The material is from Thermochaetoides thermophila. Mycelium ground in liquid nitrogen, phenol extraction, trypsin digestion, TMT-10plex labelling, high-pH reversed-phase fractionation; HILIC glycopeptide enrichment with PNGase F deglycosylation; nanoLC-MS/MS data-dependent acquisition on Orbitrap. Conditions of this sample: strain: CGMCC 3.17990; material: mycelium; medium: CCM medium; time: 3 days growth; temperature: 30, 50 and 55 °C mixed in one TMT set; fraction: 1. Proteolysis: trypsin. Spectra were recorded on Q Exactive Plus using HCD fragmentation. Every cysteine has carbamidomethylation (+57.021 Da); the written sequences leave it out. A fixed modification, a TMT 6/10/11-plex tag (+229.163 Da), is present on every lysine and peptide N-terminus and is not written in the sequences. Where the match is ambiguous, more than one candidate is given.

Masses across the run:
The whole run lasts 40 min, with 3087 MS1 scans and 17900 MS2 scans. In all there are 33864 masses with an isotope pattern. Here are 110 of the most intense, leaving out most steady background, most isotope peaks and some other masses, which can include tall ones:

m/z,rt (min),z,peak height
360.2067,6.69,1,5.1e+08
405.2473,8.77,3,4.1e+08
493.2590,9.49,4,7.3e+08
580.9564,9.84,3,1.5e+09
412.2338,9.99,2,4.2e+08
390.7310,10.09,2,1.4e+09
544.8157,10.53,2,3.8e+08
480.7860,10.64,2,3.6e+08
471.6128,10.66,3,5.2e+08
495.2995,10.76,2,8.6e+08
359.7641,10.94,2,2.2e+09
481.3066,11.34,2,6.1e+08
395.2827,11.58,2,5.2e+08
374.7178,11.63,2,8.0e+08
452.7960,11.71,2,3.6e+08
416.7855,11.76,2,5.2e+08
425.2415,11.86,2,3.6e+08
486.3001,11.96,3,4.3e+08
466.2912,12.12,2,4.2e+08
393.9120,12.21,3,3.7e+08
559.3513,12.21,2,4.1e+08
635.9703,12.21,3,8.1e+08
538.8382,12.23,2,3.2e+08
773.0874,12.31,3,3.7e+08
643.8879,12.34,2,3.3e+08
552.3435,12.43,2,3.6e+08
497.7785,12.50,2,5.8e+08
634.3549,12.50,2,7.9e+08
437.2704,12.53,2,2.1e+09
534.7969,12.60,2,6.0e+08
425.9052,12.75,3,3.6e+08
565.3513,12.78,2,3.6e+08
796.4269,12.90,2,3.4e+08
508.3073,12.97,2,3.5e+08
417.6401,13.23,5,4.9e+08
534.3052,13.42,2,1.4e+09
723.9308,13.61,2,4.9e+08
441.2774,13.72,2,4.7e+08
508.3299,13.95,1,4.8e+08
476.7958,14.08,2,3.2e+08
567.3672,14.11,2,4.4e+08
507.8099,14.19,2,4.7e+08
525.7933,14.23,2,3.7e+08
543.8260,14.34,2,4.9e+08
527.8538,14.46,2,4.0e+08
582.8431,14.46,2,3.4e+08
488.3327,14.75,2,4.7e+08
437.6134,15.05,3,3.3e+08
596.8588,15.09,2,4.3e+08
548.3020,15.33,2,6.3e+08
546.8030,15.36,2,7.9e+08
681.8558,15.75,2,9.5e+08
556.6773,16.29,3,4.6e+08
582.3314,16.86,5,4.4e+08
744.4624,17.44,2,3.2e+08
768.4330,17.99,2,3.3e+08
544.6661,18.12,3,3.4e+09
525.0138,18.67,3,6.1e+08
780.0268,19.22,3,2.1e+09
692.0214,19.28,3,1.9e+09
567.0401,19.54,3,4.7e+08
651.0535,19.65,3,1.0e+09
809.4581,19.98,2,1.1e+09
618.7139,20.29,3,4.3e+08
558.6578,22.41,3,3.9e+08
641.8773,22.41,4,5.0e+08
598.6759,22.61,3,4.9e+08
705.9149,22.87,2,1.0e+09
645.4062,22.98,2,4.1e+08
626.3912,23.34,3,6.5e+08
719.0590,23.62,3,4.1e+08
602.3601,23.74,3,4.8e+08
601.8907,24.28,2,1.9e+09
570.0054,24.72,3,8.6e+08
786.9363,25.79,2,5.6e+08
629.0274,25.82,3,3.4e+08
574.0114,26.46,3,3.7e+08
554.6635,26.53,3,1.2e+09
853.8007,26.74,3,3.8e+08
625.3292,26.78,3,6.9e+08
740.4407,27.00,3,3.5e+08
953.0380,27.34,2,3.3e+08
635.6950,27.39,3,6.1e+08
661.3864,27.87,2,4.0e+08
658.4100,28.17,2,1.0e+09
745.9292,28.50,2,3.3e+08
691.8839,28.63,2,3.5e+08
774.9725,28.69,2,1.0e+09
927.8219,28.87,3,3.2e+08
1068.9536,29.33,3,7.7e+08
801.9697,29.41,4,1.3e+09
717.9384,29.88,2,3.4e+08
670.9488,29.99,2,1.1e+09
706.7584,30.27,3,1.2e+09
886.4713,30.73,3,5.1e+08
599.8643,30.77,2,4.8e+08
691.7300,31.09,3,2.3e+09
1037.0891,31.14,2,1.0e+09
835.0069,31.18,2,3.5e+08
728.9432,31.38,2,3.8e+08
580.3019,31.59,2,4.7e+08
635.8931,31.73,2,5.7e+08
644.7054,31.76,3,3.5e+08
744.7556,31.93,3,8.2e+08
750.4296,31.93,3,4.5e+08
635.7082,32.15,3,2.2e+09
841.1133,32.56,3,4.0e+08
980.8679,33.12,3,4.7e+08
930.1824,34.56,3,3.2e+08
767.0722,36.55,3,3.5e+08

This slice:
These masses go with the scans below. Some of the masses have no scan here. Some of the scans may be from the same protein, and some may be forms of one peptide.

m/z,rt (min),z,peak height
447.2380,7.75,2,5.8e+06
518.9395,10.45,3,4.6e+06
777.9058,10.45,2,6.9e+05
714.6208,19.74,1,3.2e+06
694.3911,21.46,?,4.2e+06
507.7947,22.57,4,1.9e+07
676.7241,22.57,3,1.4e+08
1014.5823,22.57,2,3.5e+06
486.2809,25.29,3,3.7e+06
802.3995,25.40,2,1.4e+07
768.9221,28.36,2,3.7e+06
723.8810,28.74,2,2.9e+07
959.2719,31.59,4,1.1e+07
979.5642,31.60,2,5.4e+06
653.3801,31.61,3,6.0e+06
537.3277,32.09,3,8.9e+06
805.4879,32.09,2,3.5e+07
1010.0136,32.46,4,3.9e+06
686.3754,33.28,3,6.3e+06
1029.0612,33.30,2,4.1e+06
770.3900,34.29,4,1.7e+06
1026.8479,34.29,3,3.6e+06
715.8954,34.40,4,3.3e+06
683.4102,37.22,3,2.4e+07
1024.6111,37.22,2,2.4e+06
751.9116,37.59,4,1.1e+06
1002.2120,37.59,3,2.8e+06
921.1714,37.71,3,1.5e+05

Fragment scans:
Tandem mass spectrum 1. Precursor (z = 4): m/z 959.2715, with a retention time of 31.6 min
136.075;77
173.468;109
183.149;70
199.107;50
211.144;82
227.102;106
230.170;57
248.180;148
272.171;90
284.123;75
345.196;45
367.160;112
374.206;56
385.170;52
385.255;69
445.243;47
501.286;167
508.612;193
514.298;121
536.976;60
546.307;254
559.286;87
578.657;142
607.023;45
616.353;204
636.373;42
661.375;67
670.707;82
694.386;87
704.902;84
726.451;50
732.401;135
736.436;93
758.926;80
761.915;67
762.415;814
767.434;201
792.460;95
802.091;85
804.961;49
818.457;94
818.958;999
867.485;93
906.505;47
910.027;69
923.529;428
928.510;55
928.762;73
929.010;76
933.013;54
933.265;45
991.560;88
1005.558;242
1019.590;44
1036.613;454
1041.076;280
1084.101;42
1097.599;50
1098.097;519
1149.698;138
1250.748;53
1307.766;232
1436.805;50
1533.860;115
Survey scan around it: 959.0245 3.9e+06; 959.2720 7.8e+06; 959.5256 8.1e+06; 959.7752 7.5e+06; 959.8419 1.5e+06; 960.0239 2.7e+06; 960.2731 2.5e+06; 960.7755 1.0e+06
Potential peptides: unknown

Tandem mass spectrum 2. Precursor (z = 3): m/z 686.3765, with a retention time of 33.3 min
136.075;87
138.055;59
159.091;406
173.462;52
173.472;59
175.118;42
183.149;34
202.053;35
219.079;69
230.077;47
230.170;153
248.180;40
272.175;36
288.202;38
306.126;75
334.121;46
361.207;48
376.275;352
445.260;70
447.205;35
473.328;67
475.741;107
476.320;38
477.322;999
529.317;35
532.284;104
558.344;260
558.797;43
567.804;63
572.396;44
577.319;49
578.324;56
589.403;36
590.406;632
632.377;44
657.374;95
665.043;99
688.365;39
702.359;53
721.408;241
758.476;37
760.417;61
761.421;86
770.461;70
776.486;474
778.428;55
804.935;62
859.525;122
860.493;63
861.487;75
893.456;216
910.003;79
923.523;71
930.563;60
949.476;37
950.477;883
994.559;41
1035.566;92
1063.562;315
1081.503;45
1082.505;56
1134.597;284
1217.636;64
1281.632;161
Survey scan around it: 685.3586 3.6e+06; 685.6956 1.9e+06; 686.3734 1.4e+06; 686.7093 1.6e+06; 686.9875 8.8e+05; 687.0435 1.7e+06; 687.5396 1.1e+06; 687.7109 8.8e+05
Potential peptides:
1. NTLYGDGLAM[+15.9949]WLTK, near certain, 99%
Protein: L-type lectin-like domain-containing protein (CTHT_0023750, G0S517, Chaetomium thermophilum)
Peak annotations:
136.075	imm(Y)
159.091	imm(W)
219.079	internal-AM[+15.9949]
230.077	internal-GDG
230.170	intact tag
306.126	internal-M[+15.9949]W-CO
334.121	internal-M[+15.9949]W
376.275	y1+
445.260	b2+
447.205	internal-M[+15.9949]WL
477.322	y2+
558.344	b3+
572.396	y3-H2O+
590.406	y3+
665.043	precursor-CH4SO+++
721.408	b4+
758.476	y4-H2O+
760.417	b5-H2O+
776.486	y4+
778.428	b5+
859.525	y5-CH4SO+
893.456	b6+
923.523	y5+
930.563	y6-CH4SO+
950.477	b7+
994.559	y6+
1035.566	a8+
1063.562	b8+
1134.597	b9+
1217.636	b10-CH4SO+
1281.632	b10+

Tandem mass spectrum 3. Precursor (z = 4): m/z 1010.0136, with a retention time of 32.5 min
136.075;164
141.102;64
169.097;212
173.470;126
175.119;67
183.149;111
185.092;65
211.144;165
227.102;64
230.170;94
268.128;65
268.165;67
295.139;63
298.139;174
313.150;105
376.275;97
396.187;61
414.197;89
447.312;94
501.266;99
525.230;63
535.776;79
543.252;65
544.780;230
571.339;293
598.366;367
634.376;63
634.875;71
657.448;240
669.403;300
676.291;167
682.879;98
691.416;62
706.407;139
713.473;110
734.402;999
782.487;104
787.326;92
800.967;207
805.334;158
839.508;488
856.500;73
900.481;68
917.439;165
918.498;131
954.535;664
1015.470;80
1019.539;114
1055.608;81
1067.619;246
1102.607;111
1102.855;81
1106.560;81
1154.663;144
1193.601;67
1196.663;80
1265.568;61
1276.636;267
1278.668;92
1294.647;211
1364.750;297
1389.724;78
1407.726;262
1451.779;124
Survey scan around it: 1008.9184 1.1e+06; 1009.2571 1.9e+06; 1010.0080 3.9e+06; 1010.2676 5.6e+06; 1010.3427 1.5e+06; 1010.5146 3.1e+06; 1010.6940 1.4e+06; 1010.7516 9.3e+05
Potential peptides:
1. NLNYPSTSSTIPSQTFDEPLYSPAELN[+0.9840]GLAPVNLR as its M+1 isotope, very likely, 90%
Protein: methylcrotonoyl-CoA carboxylase (CTHT_0013320, G0S1E6, Chaetomium thermophilum)
Peak annotations:
136.075	imm(Y)
141.102	internal-PA-CO
169.097	internal-PA
175.119	y1+
183.149	internal-IP-CO
185.092	internal-PS
211.144	internal-IP
227.102	internal-EP
230.170	intact tag
268.165	internal-APV
295.139	internal-PSQ-H2O
298.139	internal-PAE
313.150	internal-PSQ
414.197	internal-PSQT
571.339	b3+
598.366	y5+
669.403	y6+
676.291	internal-PSQTFD
682.879	y13++
706.407	a4+
734.402	b4+
782.487	y7+
839.508	y8+
900.481	b6-H2O+
954.535	y9+
1019.539	b7+
1067.619	y10+
1106.560	b8+
1193.601	b9+
1196.663	y11+
1276.636	b10-H2O+
1294.647	b10+
1364.750	y13+
1389.724	b11-H2O+
1407.726	b11+
1451.779	y14+

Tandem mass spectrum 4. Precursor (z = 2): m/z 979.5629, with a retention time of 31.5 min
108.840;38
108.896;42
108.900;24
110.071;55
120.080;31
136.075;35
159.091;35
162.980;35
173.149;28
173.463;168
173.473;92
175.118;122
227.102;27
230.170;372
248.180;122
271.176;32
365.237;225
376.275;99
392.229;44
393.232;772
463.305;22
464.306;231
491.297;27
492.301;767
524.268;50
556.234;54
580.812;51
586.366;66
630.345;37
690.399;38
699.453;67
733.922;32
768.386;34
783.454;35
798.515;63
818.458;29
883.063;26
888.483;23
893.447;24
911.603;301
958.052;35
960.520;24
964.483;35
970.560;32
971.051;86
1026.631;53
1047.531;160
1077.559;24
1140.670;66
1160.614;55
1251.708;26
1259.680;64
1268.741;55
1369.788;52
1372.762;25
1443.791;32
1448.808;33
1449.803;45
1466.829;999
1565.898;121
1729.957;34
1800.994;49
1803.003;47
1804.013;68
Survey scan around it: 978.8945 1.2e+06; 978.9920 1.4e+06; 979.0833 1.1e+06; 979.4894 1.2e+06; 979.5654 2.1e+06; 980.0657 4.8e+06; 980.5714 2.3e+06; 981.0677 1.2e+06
Potential peptides:
1. YVPTQNDLVLAQVLR, near certain, 99%
Protein: Ribosomal RNA-processing protein 40 (CTHT_0008000, G0RZX8, Chaetomium thermophilum)
Peak annotations:
136.075	imm(Y)
175.118	y1+
230.170	intact tag
271.176	y2-NH3+
365.237	a1+
393.232	b1+
464.306	a2+
492.301	b2+
556.234	internal-PTQND
586.366	y5+
690.399	b4+
699.453	y6+
733.922	y13++
783.454	y14++
798.515	y7+
818.458	b5+
911.603	y8+
970.560	precursor-H2O++
971.051	precursor-NH3++
1026.631	y9+
1047.531	b7+
1140.670	y10+
1160.614	b8+
1251.708	y11-NH3+
1259.680	b9+
1268.741	y11+
1369.788	y12+
1372.762	b10+
1443.791	b11+
1448.808	y13-H2O+
1449.803	y13-NH3+
1466.829	y13+
1565.898	y14+

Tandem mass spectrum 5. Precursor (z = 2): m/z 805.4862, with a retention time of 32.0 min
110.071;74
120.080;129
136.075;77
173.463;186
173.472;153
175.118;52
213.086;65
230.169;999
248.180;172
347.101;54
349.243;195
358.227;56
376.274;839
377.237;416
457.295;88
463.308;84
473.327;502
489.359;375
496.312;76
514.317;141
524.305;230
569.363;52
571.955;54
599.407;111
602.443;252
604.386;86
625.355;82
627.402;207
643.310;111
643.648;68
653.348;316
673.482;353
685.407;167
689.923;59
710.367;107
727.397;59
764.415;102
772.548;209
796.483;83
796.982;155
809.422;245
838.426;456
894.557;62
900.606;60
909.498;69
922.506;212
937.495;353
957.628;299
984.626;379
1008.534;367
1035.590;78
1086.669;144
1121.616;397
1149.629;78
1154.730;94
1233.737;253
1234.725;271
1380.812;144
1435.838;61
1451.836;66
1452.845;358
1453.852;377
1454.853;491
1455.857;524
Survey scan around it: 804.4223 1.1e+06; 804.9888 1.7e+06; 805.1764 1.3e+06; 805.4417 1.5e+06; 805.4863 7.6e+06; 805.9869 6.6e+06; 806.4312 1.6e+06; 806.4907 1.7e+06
Potential peptides:
1. FFEGQVALLK, near certain, 99%
Protein: Isoleucine--tRNA ligase, cytoplasmic (CTHT_0007350, G0RYN8, Chaetomium thermophilum)
Peak annotations:
120.080	imm(F)
230.169	intact tag
349.243	a1+
376.274	y1+
377.237	b1+
489.359	y2+
496.312	a2+
524.305	b2+
602.443	y3+
625.355	a3+
653.348	b3+
673.482	y4+
710.367	b4+
772.548	y5+
796.483	precursor-H2O++
796.982	precursor-H2O++ iso1
838.426	b5+
900.606	y6+
909.498	a6+
937.495	b6+
957.628	y7+
1008.534	b7+
1086.669	y8+
1121.616	b8+
1233.737	y9+

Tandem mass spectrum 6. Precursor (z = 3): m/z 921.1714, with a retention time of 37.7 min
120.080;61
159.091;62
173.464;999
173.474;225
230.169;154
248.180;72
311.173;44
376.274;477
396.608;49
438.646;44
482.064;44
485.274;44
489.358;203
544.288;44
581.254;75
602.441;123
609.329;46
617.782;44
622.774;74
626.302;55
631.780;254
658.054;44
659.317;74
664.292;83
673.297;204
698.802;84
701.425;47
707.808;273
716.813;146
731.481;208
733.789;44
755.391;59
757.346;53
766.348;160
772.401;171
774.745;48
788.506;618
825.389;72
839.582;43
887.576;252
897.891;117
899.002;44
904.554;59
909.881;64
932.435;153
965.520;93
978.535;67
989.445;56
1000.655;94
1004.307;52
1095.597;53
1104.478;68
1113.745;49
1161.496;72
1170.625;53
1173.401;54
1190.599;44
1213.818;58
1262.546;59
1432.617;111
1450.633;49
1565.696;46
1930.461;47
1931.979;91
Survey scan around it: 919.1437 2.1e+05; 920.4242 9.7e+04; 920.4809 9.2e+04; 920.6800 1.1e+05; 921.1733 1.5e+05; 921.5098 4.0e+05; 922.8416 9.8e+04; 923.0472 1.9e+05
Potential peptides:
1. AQDDICGDGTTSVVLLVGELLK, near certain, 99%
Protein: T-complex protein 1 subunit zeta (CTHT_0019120, G0S2Z9, Chaetomium thermophilum)
Peak annotations:
230.169	intact tag
376.274	y1+
489.358	y2+
544.288	b3+
602.441	y3+
659.317	b4+
731.481	y4+
772.401	b5+
788.506	y5+
887.576	y6+
932.435	b6+
989.445	b7+
1000.655	y7+
1104.478	b8+
1113.745	y8+
1161.496	b9+
1262.546	b10+
1432.617	b12-H2O+
1450.633	b12+

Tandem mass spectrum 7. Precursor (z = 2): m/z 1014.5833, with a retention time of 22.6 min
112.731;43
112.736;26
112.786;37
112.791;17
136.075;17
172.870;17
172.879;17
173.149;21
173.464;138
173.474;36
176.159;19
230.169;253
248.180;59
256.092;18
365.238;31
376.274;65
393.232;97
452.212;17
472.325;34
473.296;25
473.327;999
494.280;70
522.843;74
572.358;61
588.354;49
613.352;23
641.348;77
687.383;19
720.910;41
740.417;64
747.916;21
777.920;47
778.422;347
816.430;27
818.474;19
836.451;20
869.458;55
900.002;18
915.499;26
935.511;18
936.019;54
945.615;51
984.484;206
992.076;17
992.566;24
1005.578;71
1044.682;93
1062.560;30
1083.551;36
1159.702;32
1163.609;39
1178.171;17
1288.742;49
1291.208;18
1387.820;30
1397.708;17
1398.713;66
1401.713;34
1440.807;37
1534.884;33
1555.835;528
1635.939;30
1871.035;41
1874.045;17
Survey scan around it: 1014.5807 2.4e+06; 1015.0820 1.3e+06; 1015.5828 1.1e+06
Potential peptides:
1. YTFVEDVKDPK, near certain, 99%
Protein: T-complex protein 1 subunit zeta (CTHT_0019120, G0S2Z9, Chaetomium thermophilum)
Peak annotations:
136.075	imm(Y)
230.169	intact tag
365.238	a1+
376.274	y1+
393.232	b1+
473.327	y2+
494.280	b2+
522.843	y5++
572.358	internal-DVK
588.354	y3+
613.352	a3+
641.348	b3+
687.383	internal-DVKD
720.910	b8++
740.417	b4+
778.422	b9++
818.474	y10++
869.458	b5+
945.615	y4+
984.484	b6+
1005.578	precursor-H2O++
1044.682	y5+
1083.551	b7+
1159.702	y6+
1288.742	y7+
1387.820	y8+
1440.807	b8+
1534.884	y9+
1555.835	b9+
1635.939	y10+

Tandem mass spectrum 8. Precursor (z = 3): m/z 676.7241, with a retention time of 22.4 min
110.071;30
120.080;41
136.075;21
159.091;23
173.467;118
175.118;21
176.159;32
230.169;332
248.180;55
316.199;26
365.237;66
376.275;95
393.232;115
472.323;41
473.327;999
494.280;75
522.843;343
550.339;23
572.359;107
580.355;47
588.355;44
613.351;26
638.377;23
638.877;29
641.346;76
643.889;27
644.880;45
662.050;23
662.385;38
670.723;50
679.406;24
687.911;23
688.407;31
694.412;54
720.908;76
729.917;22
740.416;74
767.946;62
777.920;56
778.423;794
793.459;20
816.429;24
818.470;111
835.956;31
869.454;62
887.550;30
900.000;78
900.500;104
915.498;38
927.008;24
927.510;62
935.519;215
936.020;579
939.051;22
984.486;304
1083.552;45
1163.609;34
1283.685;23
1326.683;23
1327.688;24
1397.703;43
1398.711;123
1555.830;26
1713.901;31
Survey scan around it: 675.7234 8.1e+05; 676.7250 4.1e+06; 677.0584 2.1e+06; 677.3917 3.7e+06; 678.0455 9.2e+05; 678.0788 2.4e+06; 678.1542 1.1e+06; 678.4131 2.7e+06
The same neutral mass as scan 7, at another charge and at about the same time. The peaks in common include that scan's b8++, b9+, b9++, y1+, y2+, y3+, y5++ and y10++.
Potential peptides:
1. YTFVEDVKDPK, near certain, 99%
Protein: T-complex protein 1 subunit zeta (CTHT_0019120, G0S2Z9, Chaetomium thermophilum)
Peak annotations:
120.080	imm(F)
136.075	imm(Y)
230.169	intact tag
365.237	a1+
376.275	y1+
393.232	b1+
473.327	y2+
494.280	b2+
522.843	y5++
572.359	internal-DVK
580.355	y6++
588.355	y3+
613.351	a3+
641.346	b3+
644.880	y7++
670.723	precursor-H2O+++
694.412	y8++
720.908	b8++
740.416	b4+
767.946	y9++
778.423	b9++
818.470	y10++
869.454	b5+
984.486	b6+
1083.552	b7+
1555.830	b9+

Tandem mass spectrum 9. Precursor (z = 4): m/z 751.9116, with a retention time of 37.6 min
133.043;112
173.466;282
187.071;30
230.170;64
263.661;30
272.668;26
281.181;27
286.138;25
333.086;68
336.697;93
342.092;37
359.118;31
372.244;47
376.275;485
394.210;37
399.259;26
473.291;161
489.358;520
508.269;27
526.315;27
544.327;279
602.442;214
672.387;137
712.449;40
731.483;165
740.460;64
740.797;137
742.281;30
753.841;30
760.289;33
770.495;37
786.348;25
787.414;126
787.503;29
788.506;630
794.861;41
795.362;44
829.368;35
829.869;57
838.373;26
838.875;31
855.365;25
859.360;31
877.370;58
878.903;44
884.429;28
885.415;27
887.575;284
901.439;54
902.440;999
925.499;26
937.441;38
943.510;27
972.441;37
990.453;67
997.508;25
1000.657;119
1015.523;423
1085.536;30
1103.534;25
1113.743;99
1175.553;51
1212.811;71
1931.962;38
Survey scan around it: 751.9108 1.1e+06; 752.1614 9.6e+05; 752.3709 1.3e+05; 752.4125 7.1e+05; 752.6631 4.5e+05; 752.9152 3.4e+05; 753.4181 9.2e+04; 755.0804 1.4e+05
Against scan 6, this peptide measures about 243.12 Da heavier. Recurring here: scan 6's y1+, y2+, y3+, y4+, y5+, y6+, y7+ and y8+. Shifted by that mass: that scan's b3+ to 787.414 (b6+ here), b4+ to 902.440 (b7+ here), b5+ to 1015.523 (b8+ here), b6+ to 1175.553 (b9+ here).
Potential peptides:
1. AATAQDDICGDGTTSVVLLVGELLK, near certain, 99%
Protein: T-complex protein 1 subunit zeta (CTHT_0019120, G0S2Z9, Chaetomium thermophilum)
Peak annotations:
133.043	imm(C(cam))
187.071	internal-GE
230.170	intact tag
286.138	internal-VGE
333.086	internal-CGD
359.118	internal-QDD
372.244	b2+
376.275	y1+
399.259	internal-SVVL
473.291	b3+
489.358	y2+
526.315	b4-H2O+
544.327	b4+
602.442	y3+
672.387	b5+
731.483	y4+
770.495	y5-H2O+
787.414	b6+
788.506	y5+
884.429	b7-H2O+
885.415	b7-NH3+
887.575	y6+
902.440	b7+
997.508	b8-H2O+
1000.657	y7+
1015.523	b8+
1113.743	y8+
1175.553	b9+
1212.811	y9+

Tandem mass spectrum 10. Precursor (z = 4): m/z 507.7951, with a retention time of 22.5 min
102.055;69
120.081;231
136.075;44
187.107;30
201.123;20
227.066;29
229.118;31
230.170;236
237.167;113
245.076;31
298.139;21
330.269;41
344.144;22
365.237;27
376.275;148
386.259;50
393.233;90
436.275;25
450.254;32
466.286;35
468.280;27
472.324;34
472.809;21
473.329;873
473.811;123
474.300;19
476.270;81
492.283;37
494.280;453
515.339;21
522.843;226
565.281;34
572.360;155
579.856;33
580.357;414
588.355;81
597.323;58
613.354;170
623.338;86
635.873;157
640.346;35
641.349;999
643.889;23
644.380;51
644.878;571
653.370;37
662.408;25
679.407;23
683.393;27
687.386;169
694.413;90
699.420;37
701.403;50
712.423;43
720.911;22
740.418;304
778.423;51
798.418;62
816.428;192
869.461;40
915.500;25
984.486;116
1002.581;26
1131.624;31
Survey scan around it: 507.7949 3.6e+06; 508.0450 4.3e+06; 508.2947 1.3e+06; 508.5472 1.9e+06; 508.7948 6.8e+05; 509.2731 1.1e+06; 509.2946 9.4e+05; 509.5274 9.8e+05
The same neutral mass as scan 7, in a different charge state and at about the same time. Shared peaks include scan 7's b5+, b6+, b8++, b9++, y1+, y2+, y3+ and y5++.
Potential peptides:
1. YTFVEDVKDPK, near certain, 99%
Protein: T-complex protein 1 subunit zeta (CTHT_0019120, G0S2Z9, Chaetomium thermophilum)
Peak annotations:
102.055	imm(E)
120.081	imm(F)
136.075	imm(Y)
201.123	internal-VE-CO
227.066	internal-ED-H2O
229.118	internal-VE
230.170	intact tag
237.167	y2++
245.076	internal-ED
344.144	internal-VED
365.237	a1+
376.275	y1+
393.233	b1+
466.286	a2+
473.329	y2+
476.270	b2-H2O+
494.280	b2+
522.843	y5++
572.360	internal-DVK
580.357	y6++
588.355	y3+
613.354	a3+
623.338	b3-H2O+
635.873	y7-H2O++
641.349	b3+
644.878	y7++
687.386	internal-DVKD
694.413	y8++
701.403	internal-EDVK
712.423	a4+
720.911	b8++
740.418	b4+
778.423	b9++
869.461	b5+
984.486	b6+

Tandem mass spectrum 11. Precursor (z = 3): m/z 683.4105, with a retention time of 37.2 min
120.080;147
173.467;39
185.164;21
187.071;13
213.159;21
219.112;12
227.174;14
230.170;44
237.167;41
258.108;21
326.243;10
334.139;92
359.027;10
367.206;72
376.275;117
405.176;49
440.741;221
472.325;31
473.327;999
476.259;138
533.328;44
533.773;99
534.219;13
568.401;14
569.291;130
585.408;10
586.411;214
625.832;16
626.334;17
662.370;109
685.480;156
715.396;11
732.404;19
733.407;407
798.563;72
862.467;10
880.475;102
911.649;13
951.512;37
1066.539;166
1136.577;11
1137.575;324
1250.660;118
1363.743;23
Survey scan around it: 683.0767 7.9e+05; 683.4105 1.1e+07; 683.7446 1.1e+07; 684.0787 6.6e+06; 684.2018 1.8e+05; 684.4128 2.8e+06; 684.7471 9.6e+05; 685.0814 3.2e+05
Potential peptides:
1. FGVEAFADALLVIPK, near certain, 99%
Protein: T-complex protein 1 subunit zeta (CTHT_0019120, G0S2Z9, Chaetomium thermophilum)
Peak annotations:
120.080	imm(F)
185.164	internal-LV-CO
187.071	internal-AD
213.159	internal-LV
219.112	internal-AF
227.174	internal-LL
230.170	intact tag
237.167	y2++
258.108	internal-ADA
326.243	internal-LLV
334.139	internal-FAD
376.275	y1+
405.176	internal-AFAD
473.327	y2+
533.328	b3+
568.401	y3-H2O+
586.411	y3+
662.370	b4+
685.480	y4+
715.396	b5-H2O+
733.407	b5+
798.563	y5+
862.467	b6-H2O+
880.475	b6+
911.649	y6+
951.512	b7+
1066.539	b8+
1137.575	b9+
1250.660	b10+
1363.743	b11+

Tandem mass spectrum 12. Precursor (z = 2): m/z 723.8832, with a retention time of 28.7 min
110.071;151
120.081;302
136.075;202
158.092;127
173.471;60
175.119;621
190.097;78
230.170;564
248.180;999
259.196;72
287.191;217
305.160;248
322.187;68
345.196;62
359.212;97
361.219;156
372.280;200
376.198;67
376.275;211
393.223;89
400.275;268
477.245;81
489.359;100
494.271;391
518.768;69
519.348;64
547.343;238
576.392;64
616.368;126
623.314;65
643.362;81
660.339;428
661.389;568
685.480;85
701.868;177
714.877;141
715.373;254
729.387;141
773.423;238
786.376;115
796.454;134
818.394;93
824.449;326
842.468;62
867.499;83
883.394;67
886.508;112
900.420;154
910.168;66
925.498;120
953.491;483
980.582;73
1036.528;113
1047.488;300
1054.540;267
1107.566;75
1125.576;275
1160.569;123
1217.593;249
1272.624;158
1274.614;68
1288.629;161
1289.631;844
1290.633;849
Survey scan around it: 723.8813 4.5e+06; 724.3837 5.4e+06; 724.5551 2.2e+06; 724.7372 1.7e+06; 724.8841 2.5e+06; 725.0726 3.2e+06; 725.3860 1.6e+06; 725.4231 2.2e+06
Potential peptides:
1. GLFNYETAFR, near certain, 99%
Protein: adenosine deaminase (CTHT_0041000, G0SA49, Chaetomium thermophilum)
Peak annotations:
120.081	imm(F)
136.075	imm(Y)
158.092	y1-NH3+
175.119	y1+
230.170	intact tag
259.196	a1+
287.191	b1+
305.160	y2-NH3+
322.187	y2+
372.280	a2+
376.198	y3-NH3+
393.223	y3+
400.275	b2+
477.245	y4-NH3+
494.271	y4+
519.348	a3+
547.343	b3+
623.314	y5+
661.389	b4+
714.877	precursor-H2O++
715.373	precursor-NH3++
786.376	y6+
796.454	a5+
824.449	b5+
883.394	y7-NH3+
900.420	y7+
925.498	a6+
953.491	b6+
1036.528	b7-H2O+
1047.488	y8+
1054.540	b7+
1107.566	b8-H2O+
1125.576	b8+
1160.569	y9+

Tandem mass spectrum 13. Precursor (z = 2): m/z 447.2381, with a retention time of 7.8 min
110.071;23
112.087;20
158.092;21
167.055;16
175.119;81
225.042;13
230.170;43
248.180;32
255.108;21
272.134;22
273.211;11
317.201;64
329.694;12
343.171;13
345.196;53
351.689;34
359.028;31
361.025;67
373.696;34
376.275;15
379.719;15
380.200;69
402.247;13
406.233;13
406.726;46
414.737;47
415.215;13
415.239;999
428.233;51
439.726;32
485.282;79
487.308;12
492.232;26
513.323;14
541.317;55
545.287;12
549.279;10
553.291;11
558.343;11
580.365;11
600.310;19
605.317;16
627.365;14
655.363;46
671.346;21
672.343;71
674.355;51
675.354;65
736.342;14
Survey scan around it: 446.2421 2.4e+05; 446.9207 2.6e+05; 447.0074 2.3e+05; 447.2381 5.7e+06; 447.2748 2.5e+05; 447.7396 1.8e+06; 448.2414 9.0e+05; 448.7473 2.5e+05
Potential peptides: none found

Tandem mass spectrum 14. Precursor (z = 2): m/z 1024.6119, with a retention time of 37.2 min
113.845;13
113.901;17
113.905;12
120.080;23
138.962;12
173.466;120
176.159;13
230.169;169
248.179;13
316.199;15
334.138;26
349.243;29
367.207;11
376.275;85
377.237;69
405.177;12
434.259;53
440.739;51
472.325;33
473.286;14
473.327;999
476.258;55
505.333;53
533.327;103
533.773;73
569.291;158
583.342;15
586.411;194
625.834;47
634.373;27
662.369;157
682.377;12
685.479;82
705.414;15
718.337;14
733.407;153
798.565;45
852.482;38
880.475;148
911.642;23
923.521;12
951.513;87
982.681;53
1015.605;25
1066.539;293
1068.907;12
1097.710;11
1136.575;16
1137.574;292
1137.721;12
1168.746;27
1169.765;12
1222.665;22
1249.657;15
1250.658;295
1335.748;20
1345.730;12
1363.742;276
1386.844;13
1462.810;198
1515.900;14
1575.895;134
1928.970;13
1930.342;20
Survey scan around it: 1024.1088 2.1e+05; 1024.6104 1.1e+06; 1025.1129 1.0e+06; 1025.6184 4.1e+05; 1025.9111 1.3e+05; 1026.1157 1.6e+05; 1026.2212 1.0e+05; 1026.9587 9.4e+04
Same neutral mass as scan 11, in a different charge state and at about the same time. The peaks in common include scan 11's b10+, b11+, y1+, y2+, y3+, y4+, y5+ and y6+.
Potential peptides:
1. FGVEAFADALLVIPK, near certain, 99%
Protein: T-complex protein 1 subunit zeta (CTHT_0019120, G0S2Z9, Chaetomium thermophilum)
Peak annotations:
120.080	imm(F)
230.169	intact tag
334.138	internal-FAD
349.243	a1+
376.275	y1+
377.237	b1+
405.177	internal-AFAD
434.259	b2+
473.327	y2+
505.333	a3+
533.327	b3+
586.411	y3+
634.373	a4+
662.369	b4+
685.479	y4+
705.414	a5+
733.407	b5+
798.565	y5+
852.482	a6+
880.475	b6+
911.642	y6+
923.521	a7+
951.513	b7+
982.681	y7+
1015.605	precursor-H2O++
1066.539	b8+
1097.710	y8+
1137.574	b9+
1168.746	y9+
1222.665	a10+
1250.658	b10+
1335.748	a11+
1345.730	b11-H2O+
1363.742	b11+
1386.844	y11+
1462.810	b12+
1515.900	y12+
1575.895	b13+

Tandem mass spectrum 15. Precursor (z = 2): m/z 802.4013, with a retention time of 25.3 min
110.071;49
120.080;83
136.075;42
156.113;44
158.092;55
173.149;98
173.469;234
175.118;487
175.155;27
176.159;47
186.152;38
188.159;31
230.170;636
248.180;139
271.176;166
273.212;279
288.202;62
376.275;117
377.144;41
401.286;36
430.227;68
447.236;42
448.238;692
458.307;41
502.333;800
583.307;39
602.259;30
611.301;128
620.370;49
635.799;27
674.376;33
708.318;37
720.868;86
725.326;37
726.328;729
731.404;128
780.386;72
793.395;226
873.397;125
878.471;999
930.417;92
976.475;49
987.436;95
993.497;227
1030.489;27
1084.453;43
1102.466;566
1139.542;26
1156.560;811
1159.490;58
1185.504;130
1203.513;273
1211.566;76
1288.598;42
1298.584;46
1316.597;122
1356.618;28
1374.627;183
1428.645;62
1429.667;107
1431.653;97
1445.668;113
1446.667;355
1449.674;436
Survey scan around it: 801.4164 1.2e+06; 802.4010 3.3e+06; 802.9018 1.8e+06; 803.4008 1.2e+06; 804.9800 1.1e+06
Potential peptides:
1. W[+31.9898]YDFGGDTIIR, very likely, 90%
Protein: L-type lectin-like domain-containing protein (CTHT_0023750, G0S517, Chaetomium thermophilum)
Peak annotations:
120.080	imm(F)
136.075	imm(Y)
158.092	y1-NH3+
175.118	y1+
230.170	intact tag
271.176	y2-NH3+
288.202	y2+
377.144	internal-DFGG
401.286	y3+
448.238	b1+
502.333	y4+
583.307	a2+
611.301	b2+
674.376	y6+
708.318	b3-H2O+
726.328	b3+
731.404	y7+
793.395	precursor-H2O++
873.397	b4+
878.471	y8+
930.417	b5+
976.475	y9-NH3+
987.436	b6+
993.497	y9+
1084.453	b7-H2O+
1102.466	b7+
1139.542	y10-NH3+
1156.560	y10+
1185.504	b8-H2O+
1203.513	b8+
1288.598	a9+
1298.584	b9-H2O+
1316.597	b9+
1429.667	b10+

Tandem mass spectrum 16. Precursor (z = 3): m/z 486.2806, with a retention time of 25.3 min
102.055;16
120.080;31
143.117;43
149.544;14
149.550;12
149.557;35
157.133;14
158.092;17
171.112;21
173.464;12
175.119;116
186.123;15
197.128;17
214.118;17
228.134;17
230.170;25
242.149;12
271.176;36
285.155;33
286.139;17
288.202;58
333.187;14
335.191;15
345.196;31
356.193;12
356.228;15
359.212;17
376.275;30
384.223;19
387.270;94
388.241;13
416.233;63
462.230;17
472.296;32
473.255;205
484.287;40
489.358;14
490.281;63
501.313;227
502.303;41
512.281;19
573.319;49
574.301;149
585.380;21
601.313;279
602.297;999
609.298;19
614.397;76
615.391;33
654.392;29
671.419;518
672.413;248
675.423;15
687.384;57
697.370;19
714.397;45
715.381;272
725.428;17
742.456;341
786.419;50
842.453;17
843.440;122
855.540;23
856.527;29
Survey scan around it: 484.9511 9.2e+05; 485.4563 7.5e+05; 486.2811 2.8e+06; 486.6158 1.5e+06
Potential peptides: unidentified

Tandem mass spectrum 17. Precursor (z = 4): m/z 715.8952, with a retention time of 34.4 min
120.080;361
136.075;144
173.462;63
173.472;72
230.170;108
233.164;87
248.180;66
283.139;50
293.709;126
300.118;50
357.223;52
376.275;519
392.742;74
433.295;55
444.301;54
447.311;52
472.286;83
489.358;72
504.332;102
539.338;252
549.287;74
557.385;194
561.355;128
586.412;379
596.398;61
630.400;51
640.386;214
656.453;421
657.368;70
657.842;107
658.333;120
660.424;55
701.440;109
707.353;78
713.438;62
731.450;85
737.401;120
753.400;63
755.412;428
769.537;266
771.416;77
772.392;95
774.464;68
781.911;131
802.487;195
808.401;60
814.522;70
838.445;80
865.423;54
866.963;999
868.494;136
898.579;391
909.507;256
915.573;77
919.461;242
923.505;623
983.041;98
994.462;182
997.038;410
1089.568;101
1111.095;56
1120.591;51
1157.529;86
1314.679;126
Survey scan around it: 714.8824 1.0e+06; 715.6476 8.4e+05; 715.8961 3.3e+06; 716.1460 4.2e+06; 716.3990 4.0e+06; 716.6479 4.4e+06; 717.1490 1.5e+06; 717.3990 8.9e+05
Potential peptides:
1. LGPVFGSADRFEGLGIFIDTYK, near certain, 99%
Protein: L-type lectin-like domain-containing protein (CTHT_0023750, G0S517, Chaetomium thermophilum)
Peak annotations:
120.080	imm(F)
136.075	imm(Y)
230.170	intact tag
376.275	y1+
539.338	y2+
596.398	b4+
640.386	y3+
737.401	y4-H2O+
753.400	b12++
755.412	y4+
781.911	b13++
838.445	b14++
866.963	b15++
868.494	y5+
923.505	b16++
997.038	b17++
1111.095	b19++

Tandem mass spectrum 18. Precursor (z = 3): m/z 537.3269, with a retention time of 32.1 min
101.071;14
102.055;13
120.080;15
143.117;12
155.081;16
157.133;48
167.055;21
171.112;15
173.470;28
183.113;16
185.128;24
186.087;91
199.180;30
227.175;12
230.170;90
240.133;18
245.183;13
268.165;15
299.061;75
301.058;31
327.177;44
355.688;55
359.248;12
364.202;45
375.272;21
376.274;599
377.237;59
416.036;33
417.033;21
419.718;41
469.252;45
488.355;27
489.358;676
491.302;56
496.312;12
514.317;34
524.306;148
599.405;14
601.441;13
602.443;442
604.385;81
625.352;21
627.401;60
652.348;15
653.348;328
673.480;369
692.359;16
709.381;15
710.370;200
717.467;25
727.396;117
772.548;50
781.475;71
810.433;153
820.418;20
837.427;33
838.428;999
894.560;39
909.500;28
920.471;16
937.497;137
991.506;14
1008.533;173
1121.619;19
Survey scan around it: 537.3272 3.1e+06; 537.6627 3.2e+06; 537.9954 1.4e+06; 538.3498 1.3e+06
Same neutral mass as scan 5, at another charge and at about the same time. Shared peaks include that scan's b6+, b7+, b8+, y1+, y2+, y3+, y4+ and y5+.
Potential peptides:
1. FFEGQVALLK, near certain, 99%
Protein: Isoleucine--tRNA ligase, cytoplasmic (CTHT_0007350, G0RYN8, Chaetomium thermophilum)
Peak annotations:
101.071	imm(Q)
102.055	imm(E)
120.080	imm(F)
143.117	internal-VA-CO
157.133	internal-AL-CO
171.112	internal-VA
185.128	internal-AL
186.087	internal-GQ
199.180	internal-LL-CO
227.175	internal-LL
230.170	intact tag
245.183	y2++
359.248	y1-NH3+
376.274	y1+
377.237	b1+
489.358	y2+
496.312	a2+
524.306	b2+
602.443	y3+
625.352	a3+
653.348	b3+
673.480	y4+
692.359	b4-H2O+
710.370	b4+
772.548	y5+
810.433	a5+
820.418	b5-H2O+
838.428	b5+
909.500	a6+
920.471	b6-NH3+
937.497	b6+
991.506	b7-NH3+
1008.533	b7+
1121.619	b8+

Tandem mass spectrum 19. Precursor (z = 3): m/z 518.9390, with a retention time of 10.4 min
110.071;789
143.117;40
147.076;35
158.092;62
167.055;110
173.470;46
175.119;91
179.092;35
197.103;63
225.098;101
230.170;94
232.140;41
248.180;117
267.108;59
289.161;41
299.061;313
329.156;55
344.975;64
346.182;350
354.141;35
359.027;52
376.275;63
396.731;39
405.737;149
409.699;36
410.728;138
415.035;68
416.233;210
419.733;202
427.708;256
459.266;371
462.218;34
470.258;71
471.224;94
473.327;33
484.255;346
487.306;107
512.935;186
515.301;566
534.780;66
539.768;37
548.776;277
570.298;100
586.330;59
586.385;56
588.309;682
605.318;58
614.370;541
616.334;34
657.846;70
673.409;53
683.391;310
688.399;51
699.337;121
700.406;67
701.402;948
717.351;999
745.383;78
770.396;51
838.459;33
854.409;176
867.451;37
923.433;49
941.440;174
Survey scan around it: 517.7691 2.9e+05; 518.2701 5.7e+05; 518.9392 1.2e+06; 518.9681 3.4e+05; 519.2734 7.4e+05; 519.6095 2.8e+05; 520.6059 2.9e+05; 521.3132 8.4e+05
Potential peptides:
1. GEVVSHEELGGGR, near certain, 99%
Protein: methylcrotonoyl-CoA carboxylase (CTHT_0013320, G0S1E6, Chaetomium thermophilum)
Peak annotations:
110.071	imm(H)
158.092	y1-NH3+
175.119	y1+
197.103	internal-SH-CO
225.098	internal-SH
230.170	intact tag
232.140	y2+
267.108	internal-HE
289.161	y3+
329.156	y4-NH3+
346.182	y4+
354.141	internal-SHE
410.728	b6-H2O++
416.233	b2+
419.733	b6++
427.708	y8++
459.266	y5+
462.218	y9-H2O++
471.224	y9++
484.255	b7++
487.306	a3+
512.935	precursor-H2O+++
515.301	b3+
539.768	b8-H2O++
548.776	b8++
570.298	y11++
588.309	y6+
605.318	b9++
614.370	b4+
673.409	a5+
683.391	b5-H2O+
699.337	y7-H2O+
701.402	b5+
717.351	y7+
838.459	b6+
854.409	y8+
923.433	y9-H2O+
941.440	y9+

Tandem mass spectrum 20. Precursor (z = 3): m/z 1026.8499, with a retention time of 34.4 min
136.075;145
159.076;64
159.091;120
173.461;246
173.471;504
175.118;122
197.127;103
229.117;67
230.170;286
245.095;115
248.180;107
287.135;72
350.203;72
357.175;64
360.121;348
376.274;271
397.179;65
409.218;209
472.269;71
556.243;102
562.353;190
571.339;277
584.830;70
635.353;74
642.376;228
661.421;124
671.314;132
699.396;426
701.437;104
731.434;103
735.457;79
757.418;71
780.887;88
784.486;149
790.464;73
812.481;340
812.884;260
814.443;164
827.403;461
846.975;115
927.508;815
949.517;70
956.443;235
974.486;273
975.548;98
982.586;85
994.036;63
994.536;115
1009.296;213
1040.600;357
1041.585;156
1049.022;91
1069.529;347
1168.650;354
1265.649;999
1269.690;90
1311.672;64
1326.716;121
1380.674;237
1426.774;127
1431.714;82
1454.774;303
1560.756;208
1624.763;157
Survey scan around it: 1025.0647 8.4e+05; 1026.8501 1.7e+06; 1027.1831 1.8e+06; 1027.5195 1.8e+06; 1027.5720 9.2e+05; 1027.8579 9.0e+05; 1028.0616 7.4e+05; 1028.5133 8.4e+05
Potential peptides:
1. AGNVAGIDLQTGQPM[+15.9949]DPVLEGVFDSFR, near certain, 99%
Protein: T-complex protein 1 subunit zeta (CTHT_0019120, G0S2Z9, Chaetomium thermophilum)
Peak annotations:
159.076	internal-TG
175.118	y1+
197.127	internal-PV
229.117	internal-ID
230.170	intact tag
245.095	internal-PM[+15.9949]
287.135	internal-QTG
357.175	internal-DLQ
360.121	internal-PM[+15.9949]D
409.218	y3+
472.269	b3+
556.243	internal-PM[+15.9949]DPV
571.339	b4+
642.376	b5+
671.314	y5+
699.396	b6+
780.887	y14-CH4SO++
784.486	a7+
812.481	b7+
812.884	y14++
827.403	y7+
927.508	b8+
956.443	y8+
1040.600	b9+
1069.529	y9+
1168.650	b10+
1265.649	y11+
1269.690	b11+
1326.716	b12+
1380.674	y12+
1426.774	a13+
1454.774	b13+
1560.756	y14-CH4SO+
1624.763	y14+

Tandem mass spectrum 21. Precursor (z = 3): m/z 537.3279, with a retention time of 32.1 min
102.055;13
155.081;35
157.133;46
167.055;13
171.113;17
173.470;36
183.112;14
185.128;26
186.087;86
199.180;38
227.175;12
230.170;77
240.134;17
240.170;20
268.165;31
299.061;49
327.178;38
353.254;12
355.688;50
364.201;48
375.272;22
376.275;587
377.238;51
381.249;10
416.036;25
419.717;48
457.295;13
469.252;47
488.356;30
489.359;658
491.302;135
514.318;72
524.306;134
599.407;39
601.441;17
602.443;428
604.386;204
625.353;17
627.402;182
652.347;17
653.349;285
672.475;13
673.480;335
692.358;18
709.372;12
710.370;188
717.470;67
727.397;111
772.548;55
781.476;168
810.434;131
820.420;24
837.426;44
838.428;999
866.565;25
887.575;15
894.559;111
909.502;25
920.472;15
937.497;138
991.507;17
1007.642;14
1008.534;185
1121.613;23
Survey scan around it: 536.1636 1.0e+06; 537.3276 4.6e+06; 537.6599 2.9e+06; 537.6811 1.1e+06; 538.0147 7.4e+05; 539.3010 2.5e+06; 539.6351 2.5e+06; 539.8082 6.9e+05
The same precursor as scan 18 and at about the same time. Shared peaks include that scan's b6+, b7+, b8+, y1+, y2+, y3+, y4+ and y5+.
Potential peptides:
1. FFEGQVALLK, near certain, 99%
Protein: Isoleucine--tRNA ligase, cytoplasmic (CTHT_0007350, G0RYN8, Chaetomium thermophilum)
Peak annotations:
102.055	imm(E)
157.133	internal-AL-CO
171.113	internal-VA
185.128	internal-AL
186.087	internal-GQ
199.180	internal-LL-CO
227.175	internal-LL
230.170	intact tag
376.275	y1+
377.238	b1+
489.359	y2+
524.306	b2+
602.443	y3+
625.353	a3+
653.349	b3+
673.480	y4+
692.358	b4-H2O+
710.370	b4+
772.548	y5+
810.434	a5+
820.420	b5-H2O+
838.428	b5+
909.502	a6+
920.472	b6-NH3+
937.497	b6+
991.507	b7-NH3+
1008.534	b7+
1121.613	b8+

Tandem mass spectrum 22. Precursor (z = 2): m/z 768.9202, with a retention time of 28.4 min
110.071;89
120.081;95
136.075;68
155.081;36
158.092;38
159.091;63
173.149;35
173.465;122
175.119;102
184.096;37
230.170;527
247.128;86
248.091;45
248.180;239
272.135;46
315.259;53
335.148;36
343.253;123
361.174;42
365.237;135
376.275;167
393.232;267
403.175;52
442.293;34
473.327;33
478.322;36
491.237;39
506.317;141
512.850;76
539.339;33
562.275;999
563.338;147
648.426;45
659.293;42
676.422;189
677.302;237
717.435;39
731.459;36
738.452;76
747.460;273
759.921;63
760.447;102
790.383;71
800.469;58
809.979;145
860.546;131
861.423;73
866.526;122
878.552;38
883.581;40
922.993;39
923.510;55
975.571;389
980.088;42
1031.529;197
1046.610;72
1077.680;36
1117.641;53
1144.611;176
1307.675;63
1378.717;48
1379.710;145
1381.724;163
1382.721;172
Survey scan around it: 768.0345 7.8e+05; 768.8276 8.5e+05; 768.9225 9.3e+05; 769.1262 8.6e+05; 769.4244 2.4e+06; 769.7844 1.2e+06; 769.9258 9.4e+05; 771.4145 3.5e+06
Potential peptides:
1. YLGLALN[+0.9840]AAMGGR, near certain, 99%
Protein: methylcrotonoyl-CoA carboxylase (CTHT_0013320, G0S1E6, Chaetomium thermophilum)
Peak annotations:
136.075	imm(Y)
158.092	y1-NH3+
175.119	y1+
230.170	intact tag
272.135	y3-NH3+
365.237	a1+
393.232	b1+
403.175	y4-NH3+
478.322	a2+
491.237	y5+
506.317	b2+
562.275	y6+
563.338	b3+
648.426	a4+
676.422	b4+
677.302	y7+
747.460	b5+
759.921	precursor-H2O++
790.383	y8+
860.546	b6+
861.423	y9+
975.571	b7+
1031.529	y11+
1046.610	b8+
1117.641	b9+
1144.611	y12+

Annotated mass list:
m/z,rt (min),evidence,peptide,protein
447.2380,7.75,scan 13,no label,-
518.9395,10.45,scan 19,GEVVSHEELGGGR,methylcrotonoyl-CoA carboxylase (G0S1E6)
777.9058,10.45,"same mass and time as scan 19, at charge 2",GEVVSHEELGGGR,methylcrotonoyl-CoA carboxylase (G0S1E6)
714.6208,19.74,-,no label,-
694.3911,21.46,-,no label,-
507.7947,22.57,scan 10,YTFVEDVKDPK,T-complex protein 1 subunit zeta (G0S2Z9)
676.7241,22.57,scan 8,YTFVEDVKDPK,T-complex protein 1 subunit zeta (G0S2Z9)
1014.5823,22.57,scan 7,YTFVEDVKDPK,T-complex protein 1 subunit zeta (G0S2Z9)
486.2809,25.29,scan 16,no label,-
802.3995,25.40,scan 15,W[+31.9898]YDFGGDTIIR,L-type lectin-like domain-containing protein (G0S517)
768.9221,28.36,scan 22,YLGLALN[+0.9840]AAMGGR,methylcrotonoyl-CoA carboxylase (G0S1E6)
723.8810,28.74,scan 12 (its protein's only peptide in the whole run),GLFNYETAFR,adenosine deaminase (G0SA49) (rests on one peptide)
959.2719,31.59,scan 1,no label,-
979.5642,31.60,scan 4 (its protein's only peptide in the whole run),YVPTQNDLVLAQVLR,Ribosomal RNA-processing protein 40 (G0RZX8) (rests on one peptide)
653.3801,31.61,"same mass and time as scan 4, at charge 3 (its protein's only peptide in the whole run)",YVPTQNDLVLAQVLR,Ribosomal RNA-processing protein 40 (G0RZX8) (rests on one peptide)
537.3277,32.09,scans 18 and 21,FFEGQVALLK,"Isoleucine--tRNA ligase, cytoplasmic (G0RYN8)"
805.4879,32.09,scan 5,FFEGQVALLK,"Isoleucine--tRNA ligase, cytoplasmic (G0RYN8)"
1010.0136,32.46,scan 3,NLNYPSTSSTIPSQTFDEPLYSPAELN[+0.9840]GLAPVNLR as its M+1 isotope,methylcrotonoyl-CoA carboxylase (G0S1E6)
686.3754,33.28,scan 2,NTLYGDGLAM[+15.9949]WLTK,L-type lectin-like domain-containing protein (G0S517)
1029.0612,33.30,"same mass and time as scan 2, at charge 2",NTLYGDGLAM[+15.9949]WLTK,L-type lectin-like domain-containing protein (G0S517)
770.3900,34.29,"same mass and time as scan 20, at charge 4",AGNVAGIDLQTGQPM[+15.9949]DPVLEGVFDSFR,T-complex protein 1 subunit zeta (G0S2Z9)
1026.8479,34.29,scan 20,AGNVAGIDLQTGQPM[+15.9949]DPVLEGVFDSFR,T-complex protein 1 subunit zeta (G0S2Z9)
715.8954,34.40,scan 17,LGPVFGSADRFEGLGIFIDTYK,L-type lectin-like domain-containing protein (G0S517)
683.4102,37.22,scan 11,FGVEAFADALLVIPK,T-complex protein 1 subunit zeta (G0S2Z9)
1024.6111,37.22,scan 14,FGVEAFADALLVIPK,T-complex protein 1 subunit zeta (G0S2Z9)
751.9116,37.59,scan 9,AATAQDDICGDGTTSVVLLVGELLK,T-complex protein 1 subunit zeta (G0S2Z9)
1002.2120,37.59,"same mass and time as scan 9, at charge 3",AATAQDDICGDGTTSVVLLVGELLK,T-complex protein 1 subunit zeta (G0S2Z9)
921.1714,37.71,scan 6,AQDDICGDGTTSVVLLVGELLK,T-complex protein 1 subunit zeta (G0S2Z9)

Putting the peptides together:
- Scans 2, 15 and 17: 3 peptides of L-type lectin-like domain-containing protein (CTHT_0023750, G0S517, Chaetomium thermophilum). These scans cover residues 49-59, 100-113 and 118-139 of its 312 residues.
- Scans 3, 19 and 22: 3 peptides of methylcrotonoyl-CoA carboxylase (CTHT_0013320, G0S1E6, Chaetomium thermophilum). These scans cover residues 311-323, 352-386 and 586-598 of its 613 residues.
- Scans 6, 7, 8, 9, 10, 11, 14 and 20: 5 peptides of T-complex protein 1 subunit zeta (CTHT_0019120, G0S2Z9, Chaetomium thermophilum). These scans cover residues 80-104, 361-371, 438-452 and 475-501 of its 546 residues.